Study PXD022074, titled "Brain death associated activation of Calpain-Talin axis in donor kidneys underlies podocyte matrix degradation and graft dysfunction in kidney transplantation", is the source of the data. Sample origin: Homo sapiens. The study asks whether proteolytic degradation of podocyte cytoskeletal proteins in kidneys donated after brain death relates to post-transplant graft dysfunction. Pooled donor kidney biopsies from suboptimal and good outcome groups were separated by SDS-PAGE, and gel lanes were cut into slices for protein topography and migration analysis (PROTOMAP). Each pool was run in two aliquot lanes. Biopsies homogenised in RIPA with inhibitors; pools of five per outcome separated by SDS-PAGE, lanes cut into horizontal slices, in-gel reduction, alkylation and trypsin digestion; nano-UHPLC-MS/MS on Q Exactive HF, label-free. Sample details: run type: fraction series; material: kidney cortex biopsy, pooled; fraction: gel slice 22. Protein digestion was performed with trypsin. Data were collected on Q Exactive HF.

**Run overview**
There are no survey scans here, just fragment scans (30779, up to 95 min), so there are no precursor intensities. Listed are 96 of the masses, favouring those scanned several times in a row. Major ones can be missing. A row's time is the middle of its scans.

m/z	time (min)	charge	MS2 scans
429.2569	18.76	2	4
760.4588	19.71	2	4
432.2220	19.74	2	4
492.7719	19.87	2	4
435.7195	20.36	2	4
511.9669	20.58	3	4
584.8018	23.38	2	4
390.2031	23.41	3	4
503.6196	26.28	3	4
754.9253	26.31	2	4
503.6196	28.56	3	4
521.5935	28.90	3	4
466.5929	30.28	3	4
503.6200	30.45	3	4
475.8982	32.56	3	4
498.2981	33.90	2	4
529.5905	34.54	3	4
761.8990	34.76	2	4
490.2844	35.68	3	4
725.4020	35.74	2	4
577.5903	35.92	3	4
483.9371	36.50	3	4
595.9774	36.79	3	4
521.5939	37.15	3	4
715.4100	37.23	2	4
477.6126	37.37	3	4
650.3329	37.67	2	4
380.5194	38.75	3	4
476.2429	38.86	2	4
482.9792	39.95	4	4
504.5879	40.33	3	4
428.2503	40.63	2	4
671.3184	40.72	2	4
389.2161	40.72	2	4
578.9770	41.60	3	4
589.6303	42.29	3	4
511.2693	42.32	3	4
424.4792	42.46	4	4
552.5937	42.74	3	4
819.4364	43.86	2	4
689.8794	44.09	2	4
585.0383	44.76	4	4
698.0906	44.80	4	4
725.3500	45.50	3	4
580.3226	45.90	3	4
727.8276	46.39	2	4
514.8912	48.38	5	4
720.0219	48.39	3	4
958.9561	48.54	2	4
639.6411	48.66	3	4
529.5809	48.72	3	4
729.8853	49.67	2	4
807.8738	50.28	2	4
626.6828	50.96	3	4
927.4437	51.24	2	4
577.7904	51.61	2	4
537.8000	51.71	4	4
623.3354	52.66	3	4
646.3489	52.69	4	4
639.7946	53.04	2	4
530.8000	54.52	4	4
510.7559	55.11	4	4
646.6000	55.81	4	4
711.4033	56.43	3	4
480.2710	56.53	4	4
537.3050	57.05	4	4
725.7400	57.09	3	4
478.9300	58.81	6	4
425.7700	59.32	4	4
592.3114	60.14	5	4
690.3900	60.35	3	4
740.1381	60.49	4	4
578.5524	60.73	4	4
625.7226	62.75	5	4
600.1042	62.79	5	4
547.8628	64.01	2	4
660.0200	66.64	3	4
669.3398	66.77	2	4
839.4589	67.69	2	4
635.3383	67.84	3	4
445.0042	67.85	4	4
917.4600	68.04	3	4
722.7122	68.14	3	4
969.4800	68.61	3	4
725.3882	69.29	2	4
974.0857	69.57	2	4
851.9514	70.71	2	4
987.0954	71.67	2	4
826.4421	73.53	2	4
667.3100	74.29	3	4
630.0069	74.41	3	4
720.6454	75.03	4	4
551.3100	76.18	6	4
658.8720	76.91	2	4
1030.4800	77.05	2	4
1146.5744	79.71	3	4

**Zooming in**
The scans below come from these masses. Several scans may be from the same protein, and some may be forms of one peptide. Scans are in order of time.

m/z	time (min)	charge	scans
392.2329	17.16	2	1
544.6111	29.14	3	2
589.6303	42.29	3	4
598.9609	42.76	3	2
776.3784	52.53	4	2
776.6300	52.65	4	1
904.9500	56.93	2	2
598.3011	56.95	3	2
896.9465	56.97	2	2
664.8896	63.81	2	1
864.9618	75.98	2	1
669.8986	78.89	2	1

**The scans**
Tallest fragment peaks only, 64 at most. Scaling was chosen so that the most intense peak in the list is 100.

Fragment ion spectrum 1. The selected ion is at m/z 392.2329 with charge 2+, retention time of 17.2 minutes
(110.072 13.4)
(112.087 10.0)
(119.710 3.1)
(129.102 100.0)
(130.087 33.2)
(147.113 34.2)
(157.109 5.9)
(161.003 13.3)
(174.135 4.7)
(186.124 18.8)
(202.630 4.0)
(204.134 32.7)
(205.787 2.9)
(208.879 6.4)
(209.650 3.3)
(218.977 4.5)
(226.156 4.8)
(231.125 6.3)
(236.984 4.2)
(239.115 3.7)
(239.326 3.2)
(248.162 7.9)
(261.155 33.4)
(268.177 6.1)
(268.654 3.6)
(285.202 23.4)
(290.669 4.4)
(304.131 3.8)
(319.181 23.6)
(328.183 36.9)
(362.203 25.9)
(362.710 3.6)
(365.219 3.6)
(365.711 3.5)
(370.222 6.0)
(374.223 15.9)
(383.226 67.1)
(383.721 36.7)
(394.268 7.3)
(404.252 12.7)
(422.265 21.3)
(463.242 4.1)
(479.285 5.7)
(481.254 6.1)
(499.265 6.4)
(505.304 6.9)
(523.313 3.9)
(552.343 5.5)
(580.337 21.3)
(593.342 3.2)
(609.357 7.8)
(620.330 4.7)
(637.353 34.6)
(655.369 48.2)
Ions assigned: 147.113 [y1 +K], 204.134 [y2 +G], 261.155 [y3 +G], 362.203 [y4 +T], 499.265 [y5 +H], 285.202 [b2 +RK], 422.265 [b3 +H], 523.313 [b4 +T], 580.337 [b5 +G], 290.669 [b5^2], 637.353 [b6 +G], 319.181 [b6^2], 129.102 [y1-H2O], 130.087 [y1-NH3], 186.124 [y2-H2O], 481.254 [y5-H2O], 268.177 [b2-NH3], 404.252 [b3-H2O], 505.304 [b4-H2O], 620.330 [b6-NH3], 394.268 [a3], 609.357 [a6], 383.226 [prec-H2O^2], 383.721 [prec-NH3^2], 239.115 [internal-HT], 110.072 [Imm-H], 112.087 [Imm-R-NH3]
Possible sequences:
  RKHTGGK 98%

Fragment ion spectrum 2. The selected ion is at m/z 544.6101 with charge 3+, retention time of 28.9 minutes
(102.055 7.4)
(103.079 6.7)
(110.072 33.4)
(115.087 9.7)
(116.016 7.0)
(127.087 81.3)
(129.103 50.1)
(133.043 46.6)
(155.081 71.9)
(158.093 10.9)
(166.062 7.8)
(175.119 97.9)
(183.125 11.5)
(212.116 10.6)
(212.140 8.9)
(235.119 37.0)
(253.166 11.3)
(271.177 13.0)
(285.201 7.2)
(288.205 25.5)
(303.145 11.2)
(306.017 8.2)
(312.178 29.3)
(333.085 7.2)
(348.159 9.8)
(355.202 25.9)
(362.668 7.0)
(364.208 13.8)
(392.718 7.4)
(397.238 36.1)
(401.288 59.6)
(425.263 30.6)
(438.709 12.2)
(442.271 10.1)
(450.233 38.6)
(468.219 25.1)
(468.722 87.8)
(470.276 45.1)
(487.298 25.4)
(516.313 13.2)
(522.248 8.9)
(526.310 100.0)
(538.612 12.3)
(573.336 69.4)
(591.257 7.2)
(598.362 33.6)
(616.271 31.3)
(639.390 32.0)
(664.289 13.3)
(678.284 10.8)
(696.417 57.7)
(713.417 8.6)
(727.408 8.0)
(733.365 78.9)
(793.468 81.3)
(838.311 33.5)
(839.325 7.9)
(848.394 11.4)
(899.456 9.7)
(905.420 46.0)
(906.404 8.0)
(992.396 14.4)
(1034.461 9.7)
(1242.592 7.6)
Ions assigned: 175.119 [y1 +R], 288.205 [y2 +L], 401.288 [y3 +I], 516.313 [y4 +D], 573.336 [y5 +G], 733.365 [y6 +C(+57.02)], 848.394 [y7 +D], 905.420 [y8 +G], 1034.461 [y9 +E], 470.276 [b4], 598.362 [b5 +K], 727.408 [b6 +E], 364.208 [b6^2], 392.718 [b7^2 +G], 899.456 [b8 +D], 450.233 [b8^2], 616.271 [b11^2 +C(+57.02)GD], 158.093 [y1-NH3], 271.177 [y2-NH3], 253.166 [b2-NH3], 127.087 [b2-NH3^2], 355.202 [b6-H2O^2], 538.612 [prec-H2O^3], 333.085 [internal-GDC(+57.02)], 102.055 [Imm-E], 133.043 [Imm-C(cam)]
Possible sequences:
  IREAKEGDC(+57.02)GDILR 99%

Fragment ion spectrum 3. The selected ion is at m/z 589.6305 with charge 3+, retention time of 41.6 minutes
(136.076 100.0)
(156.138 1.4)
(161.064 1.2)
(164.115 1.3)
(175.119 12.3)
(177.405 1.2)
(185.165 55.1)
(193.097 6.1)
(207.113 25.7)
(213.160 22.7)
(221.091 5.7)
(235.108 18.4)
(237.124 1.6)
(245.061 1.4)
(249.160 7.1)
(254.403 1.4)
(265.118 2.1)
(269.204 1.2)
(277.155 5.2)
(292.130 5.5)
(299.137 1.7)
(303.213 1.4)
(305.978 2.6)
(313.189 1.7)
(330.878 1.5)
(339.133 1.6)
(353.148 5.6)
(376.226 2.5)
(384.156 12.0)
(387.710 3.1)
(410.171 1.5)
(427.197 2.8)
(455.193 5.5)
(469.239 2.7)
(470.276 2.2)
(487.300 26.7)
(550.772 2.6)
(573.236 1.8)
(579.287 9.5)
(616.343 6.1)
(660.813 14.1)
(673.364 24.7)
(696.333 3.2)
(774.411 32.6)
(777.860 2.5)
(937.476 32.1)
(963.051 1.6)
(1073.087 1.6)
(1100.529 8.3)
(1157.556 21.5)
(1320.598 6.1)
Ions assigned: 175.119 [y1 +R], 303.213 [y2 +K], 487.300 [y4 +PS], 616.343 [y5 +E], 673.364 [y6 +G], 774.411 [y7 +T], 387.710 [y7^2], 937.476 [y8 +Y], 469.239 [y8^2], 1100.529 [y9 +Y], 550.772 [y9^2], 1157.556 [y10 +G], 579.287 [y10^2], 660.813 [y11^2 +Y], 696.333 [y12^2 +A], 777.860 [y13^2 +Y], 213.160 [b2 +VL], 376.226 [b3 +Y], 470.276 [y4-NH3], 185.165 [a2], 193.097 [internal-YG-CO], 207.113 [internal-YA-CO], 221.091 [internal-YG], 235.108 [internal-YA], 237.124 [internal-YT-CO], 249.160 [internal-LY-CO], 265.118 [internal-YT], 277.155 [internal-LY], 292.130 [internal-AYG], 313.189 [internal-PSK], 384.156 [internal-YGY], 455.193 [internal-YAYG], 136.076 [Imm-Y]
Possible sequences:
  VLYAYGYYTGEPSKR 99%

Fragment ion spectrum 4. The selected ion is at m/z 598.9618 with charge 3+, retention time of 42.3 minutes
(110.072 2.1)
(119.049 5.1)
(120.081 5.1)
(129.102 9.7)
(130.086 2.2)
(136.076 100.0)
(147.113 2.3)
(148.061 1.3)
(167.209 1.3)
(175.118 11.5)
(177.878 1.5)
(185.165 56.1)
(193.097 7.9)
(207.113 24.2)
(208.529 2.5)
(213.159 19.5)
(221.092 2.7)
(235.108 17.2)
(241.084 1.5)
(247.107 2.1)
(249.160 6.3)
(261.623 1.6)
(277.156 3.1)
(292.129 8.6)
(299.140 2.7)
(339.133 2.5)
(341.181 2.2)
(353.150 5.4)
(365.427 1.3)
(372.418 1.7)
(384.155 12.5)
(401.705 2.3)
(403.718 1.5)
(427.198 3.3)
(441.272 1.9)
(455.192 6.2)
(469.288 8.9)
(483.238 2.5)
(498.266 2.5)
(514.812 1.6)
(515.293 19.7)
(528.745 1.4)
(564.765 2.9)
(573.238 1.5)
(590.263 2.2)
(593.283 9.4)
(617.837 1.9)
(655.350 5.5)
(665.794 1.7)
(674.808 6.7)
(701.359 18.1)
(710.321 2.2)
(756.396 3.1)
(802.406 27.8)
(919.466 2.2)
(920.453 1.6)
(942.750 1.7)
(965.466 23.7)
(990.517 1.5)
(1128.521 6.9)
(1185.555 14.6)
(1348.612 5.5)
Compared with scan 3, this peptide measures about 27.99 Da heavier. Recurring here: that scan's b2 and y1. Shifted by that mass, divided by the ion's charge: scan 3's y4 to 515.293, y6 to 701.359, y7 to 802.406, y7^2 to 401.705, y8 to 965.466.
Ions assigned: 175.118 [y1 +R], 515.293 [y4 +PS(+27.99)K], 701.359 [y6 +GE], 802.406 [y7 +T], 401.705 [y7^2], 965.466 [y8 +Y], 483.238 [y8^2], 1128.521 [y9 +Y], 564.765 [y9^2], 1185.555 [y10 +G], 593.283 [y10^2], 1348.612 [y11 +Y], 674.808 [y11^2], 710.321 [y12^2 +A], 213.159 [b2 +VL], 498.266 [y4-NH3], 665.794 [y11-H2O^2], 185.165 [a2], 193.097 [internal-YG-CO], 207.113 [internal-YA-CO], 221.092 [internal-YG], 235.108 [internal-YA], 249.160 [internal-LY-CO], 277.156 [internal-LY], 292.129 [internal-AYG], 341.181 [internal-PS(+27.99)K], 384.155 [internal-YGY], 455.192 [internal-YAYG], 136.076 [Imm-Y]
Possible sequences:
  VLYAYGYYTGEPS(+27.99)KR 85%

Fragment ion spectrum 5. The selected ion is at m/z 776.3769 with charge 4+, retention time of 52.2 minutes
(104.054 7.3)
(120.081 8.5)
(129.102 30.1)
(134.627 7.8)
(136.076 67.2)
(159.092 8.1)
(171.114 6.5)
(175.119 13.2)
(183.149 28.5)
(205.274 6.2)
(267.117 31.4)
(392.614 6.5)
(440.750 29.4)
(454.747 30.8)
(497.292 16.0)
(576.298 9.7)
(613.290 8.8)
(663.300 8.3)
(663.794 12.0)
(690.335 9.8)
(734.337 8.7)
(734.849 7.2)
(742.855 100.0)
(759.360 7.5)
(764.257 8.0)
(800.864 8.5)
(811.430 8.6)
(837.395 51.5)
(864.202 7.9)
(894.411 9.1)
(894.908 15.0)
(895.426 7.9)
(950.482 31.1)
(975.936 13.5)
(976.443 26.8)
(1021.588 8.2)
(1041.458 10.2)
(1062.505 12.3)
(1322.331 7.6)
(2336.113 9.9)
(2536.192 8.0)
Ions assigned: 175.119 [y1 +R], 576.298 [y4 +C(+57.02)IQ], 690.335 [y5 +N], 837.395 [y6 +F], 950.482 [y7 +I], 742.855 [y12^2], 894.411 [y15^2 +STD], 975.936 [y16^2 +Y], 1041.458 [y17^2 +M], 811.430 [b6], 454.747 [b7^2 +P], 1021.588 [b8 +I], 734.337 [y12-NH3^2], 104.054 [Imm-M], 120.081 [Imm-F], 136.076 [Imm-Y], 894.908 [y15^2 13C], 976.443 [y16^2 13C]
Possible sequences:
  KYKVEYPIMYSTDPENGHIFNC(+57.02)IQR 90%

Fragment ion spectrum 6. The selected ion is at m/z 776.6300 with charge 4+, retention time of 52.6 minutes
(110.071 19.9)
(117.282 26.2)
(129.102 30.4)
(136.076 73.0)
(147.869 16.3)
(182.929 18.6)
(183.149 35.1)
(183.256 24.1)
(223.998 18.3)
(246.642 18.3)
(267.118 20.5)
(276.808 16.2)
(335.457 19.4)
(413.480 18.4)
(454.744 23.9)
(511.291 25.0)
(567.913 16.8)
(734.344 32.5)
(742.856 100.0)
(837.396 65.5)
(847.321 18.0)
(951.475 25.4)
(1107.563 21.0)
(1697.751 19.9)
Ions assigned: 837.396 [y6], 742.856 [y12^2], 454.744 [b7^2], 511.291 [b8^2 +I], 734.344 [y12-NH3^2], 110.071 [Imm-H], 136.076 [Imm-Y]
Possible sequences:
  KYKVEYPIMYSTDPENGHIFNC(+57.02)IQR at M+1 60%

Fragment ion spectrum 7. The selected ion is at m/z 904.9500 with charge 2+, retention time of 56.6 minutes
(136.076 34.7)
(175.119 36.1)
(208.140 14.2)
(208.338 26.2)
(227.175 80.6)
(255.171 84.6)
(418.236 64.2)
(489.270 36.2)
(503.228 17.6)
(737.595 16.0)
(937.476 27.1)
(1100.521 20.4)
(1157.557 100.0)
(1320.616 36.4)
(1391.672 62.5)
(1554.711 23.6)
Against scan 3, the neutral mass is about 42.02 Da heavier. Recurring here: that scan's y1, y8, y9 and y10. Shifted by that mass: that scan's b2 to 255.171, b3 to 418.236.
Ions assigned: 175.119 [y1 +R], 937.476 [y8], 1100.521 [y9 +Y], 1157.557 [y10 +G], 1320.616 [y11 +Y], 1391.672 [y12 +A], 1554.711 [y13 +Y], 255.171 [b2 +(+42.01)-VL], 418.236 [b3 +Y], 489.270 [b4 +A], 227.175 [a2], 136.076 [Imm-Y]
Possible sequences:
  (+42.01)-VLYAYGYYTGEPSKR 85%

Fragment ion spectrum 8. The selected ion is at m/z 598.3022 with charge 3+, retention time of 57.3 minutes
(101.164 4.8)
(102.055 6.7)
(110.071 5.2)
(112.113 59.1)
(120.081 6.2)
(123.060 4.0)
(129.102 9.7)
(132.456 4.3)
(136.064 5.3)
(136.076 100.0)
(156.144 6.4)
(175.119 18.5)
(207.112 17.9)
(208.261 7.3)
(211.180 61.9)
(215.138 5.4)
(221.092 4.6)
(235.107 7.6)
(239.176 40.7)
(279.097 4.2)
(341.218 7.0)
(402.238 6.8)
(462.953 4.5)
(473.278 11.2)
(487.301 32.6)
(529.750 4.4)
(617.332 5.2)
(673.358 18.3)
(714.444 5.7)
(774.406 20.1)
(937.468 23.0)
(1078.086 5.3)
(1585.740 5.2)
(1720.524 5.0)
Relative to scan 3, this peptide measures about 26.02 Da heavier. Recurring here: that scan's y1, y4, y6, y7 and y8. Moved by the same mass: scan 3's b2 to 239.176, b3 to 402.238.
Ions assigned: 175.119 [y1 +R], 487.301 [y4 +PSK], 673.358 [y6 +GE], 774.406 [y7 +T], 937.468 [y8 +Y], 239.176 [b2 +(+26.02)-VL], 402.238 [b3 +Y], 473.278 [b4 +A], 211.180 [a2], 207.112 [internal-YA-CO], 221.092 [internal-YG], 235.107 [internal-YA], 102.055 [Imm-E], 136.076 [Imm-Y]
Possible sequences:
  (+26.02)-VLYAYGYYTGEPSKR 85%

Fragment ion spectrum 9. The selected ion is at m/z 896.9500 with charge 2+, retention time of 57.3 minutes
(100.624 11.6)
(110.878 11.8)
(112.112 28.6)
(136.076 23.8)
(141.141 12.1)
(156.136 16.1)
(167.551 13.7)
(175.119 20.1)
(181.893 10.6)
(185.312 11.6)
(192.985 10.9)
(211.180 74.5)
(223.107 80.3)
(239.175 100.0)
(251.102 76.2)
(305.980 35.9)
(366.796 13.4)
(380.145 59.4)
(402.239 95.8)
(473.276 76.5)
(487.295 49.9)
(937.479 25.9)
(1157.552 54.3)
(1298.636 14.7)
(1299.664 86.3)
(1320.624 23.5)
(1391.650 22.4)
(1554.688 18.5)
The same neutral mass as scan 8, in a different charge state and at about the same time. Shared peaks include scan 8's b2, b3, b4, y1, y4 and y8.
Ions assigned: 175.119 [y1 +R], 487.295 [y4 +PSK], 937.479 [y8], 1157.552 [y10 +GY], 1320.624 [y11 +Y], 1391.650 [y12 +A], 239.175 [b2 +(+26.02)-VL], 402.239 [b3 +Y], 473.276 [b4 +A], 211.180 [a2], 136.076 [Imm-Y]
Possible sequences:
  (+26.02)-VLYAYGYYTGEPSKR 90%

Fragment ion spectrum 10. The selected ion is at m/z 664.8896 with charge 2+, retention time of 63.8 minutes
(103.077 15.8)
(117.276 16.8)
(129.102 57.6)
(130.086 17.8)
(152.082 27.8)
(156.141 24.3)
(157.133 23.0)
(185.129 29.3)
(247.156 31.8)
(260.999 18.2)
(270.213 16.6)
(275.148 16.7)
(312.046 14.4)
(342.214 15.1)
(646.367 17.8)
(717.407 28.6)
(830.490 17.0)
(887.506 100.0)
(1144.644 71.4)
Ions assigned: 646.367 [y5], 717.407 [y6 +A], 830.490 [y7 +L], 887.506 [y8 +G], 1144.644 [y11 +SGL], 185.129 [b2 +IA], 157.133 [a2]
Possible sequences:
  IASGLGLAW(+15.99)IVGR 35%

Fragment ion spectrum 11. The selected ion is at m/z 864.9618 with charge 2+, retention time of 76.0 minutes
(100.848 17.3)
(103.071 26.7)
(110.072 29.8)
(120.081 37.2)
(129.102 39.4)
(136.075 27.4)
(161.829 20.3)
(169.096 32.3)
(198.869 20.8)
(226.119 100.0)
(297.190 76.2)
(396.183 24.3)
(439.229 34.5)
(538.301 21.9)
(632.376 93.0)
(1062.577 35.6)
Ions assigned: 632.376 [y6], 1062.577 [y9 +PFW], 169.096 [b2 +(+26.02)-AA], 226.119 [b3 +G], 439.229 [b5 +VN], 538.301 [b6 +V], 129.102 [y1-H2O], 120.081 [Imm-F]
Possible sequences:
  (+26.02)-AAGVNVEPFWPGLFAK 40%

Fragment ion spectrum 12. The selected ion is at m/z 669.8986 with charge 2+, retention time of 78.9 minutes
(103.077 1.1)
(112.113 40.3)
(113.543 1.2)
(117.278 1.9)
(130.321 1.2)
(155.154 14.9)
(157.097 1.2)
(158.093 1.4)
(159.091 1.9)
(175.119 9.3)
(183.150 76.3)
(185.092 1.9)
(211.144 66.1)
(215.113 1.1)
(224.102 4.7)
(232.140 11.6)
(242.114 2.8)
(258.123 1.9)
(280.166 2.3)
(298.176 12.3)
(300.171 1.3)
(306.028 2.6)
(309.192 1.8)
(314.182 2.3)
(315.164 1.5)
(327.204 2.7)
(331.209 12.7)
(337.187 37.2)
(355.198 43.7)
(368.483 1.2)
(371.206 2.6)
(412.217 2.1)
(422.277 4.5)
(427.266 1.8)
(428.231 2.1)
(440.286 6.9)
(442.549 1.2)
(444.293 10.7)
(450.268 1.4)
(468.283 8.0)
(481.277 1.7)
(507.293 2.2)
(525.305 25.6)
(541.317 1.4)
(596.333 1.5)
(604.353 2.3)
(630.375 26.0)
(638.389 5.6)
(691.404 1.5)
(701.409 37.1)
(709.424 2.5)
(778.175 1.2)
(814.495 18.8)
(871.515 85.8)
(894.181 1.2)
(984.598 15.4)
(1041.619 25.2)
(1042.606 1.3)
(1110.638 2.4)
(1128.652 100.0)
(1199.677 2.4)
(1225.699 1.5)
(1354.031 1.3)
Ions assigned: 175.119 [y1 +R], 232.140 [y2 +G], 331.209 [y3 +V], 444.293 [y4 +I], 630.375 [y5 +W], 701.409 [y6 +A], 814.495 [y7 +L], 871.515 [y8 +G], 984.598 [y9 +L], 1041.619 [y10 +G], 1128.652 [y11 +S], 211.144 [b2 +(+26.02)-IA], 298.176 [b3 +S], 355.198 [b4 +G], 468.283 [b5 +L], 525.305 [b6 +G], 638.389 [b7 +L], 709.424 [b8 +A], 158.093 [y1-NH3], 215.113 [y2-NH3], 314.182 [y3-NH3], 427.266 [y4-NH3], 1110.638 [y11-H2O], 280.166 [b3-H2O], 337.187 [b4-H2O], 450.268 [b5-H2O], 507.293 [b6-H2O], 112.113 [a1], 183.150 [a2], 327.204 [a4], 440.286 [a5], 157.097 [internal-VG], 258.123 [internal-AW], 300.171 [internal-WI], 315.164 [internal-SGLG], 371.206 [internal-LAW], 428.231 [internal-GLAW], 159.091 [Imm-W]
Possible sequences:
  (+26.02)-IASGLGLAWIVGR 85%

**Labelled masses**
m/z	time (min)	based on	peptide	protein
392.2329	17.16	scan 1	RKHTGGK	RPS15A
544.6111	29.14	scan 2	IREAKEGDC(+57.02)GDILR	SAT2
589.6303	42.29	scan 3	VLYAYGYYTGEPSKR	MGST3
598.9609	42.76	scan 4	VLYAYGYYTGEPS(+27.99)KR	MGST3
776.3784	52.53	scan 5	KYKVEYPIMYSTDPENGHIFNC(+57.02)IQR	MGST3
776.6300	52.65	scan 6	KYKVEYPIMYSTDPENGHIFNC(+57.02)IQR at M+1 (uncertain)	MGST3, if the peptide is right
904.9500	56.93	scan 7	(+42.01)-VLYAYGYYTGEPSKR	MGST3
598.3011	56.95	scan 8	(+26.02)-VLYAYGYYTGEPSKR	MGST3
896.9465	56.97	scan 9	(+26.02)-VLYAYGYYTGEPSKR	MGST3
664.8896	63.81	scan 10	IASGLGLAW(+15.99)IVGR (only a guess)	MGST3, if the peptide is right
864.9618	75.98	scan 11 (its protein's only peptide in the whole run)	(+26.02)-AAGVNVEPFWPGLFAK (only a guess)	RPLP1, if the peptide is right (rests on one peptide)
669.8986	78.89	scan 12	(+26.02)-IASGLGLAWIVGR	MGST3

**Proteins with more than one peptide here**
- Scans 3, 4, 5, 7, 8, 9 and 12: 3 peptides of Glutathione S-transferase 3, mitochondrial (MGST3, O14880). These scans cover residues 35-59 and 85-112 of its 152 residues. Scans 6 and 10 may belong here too.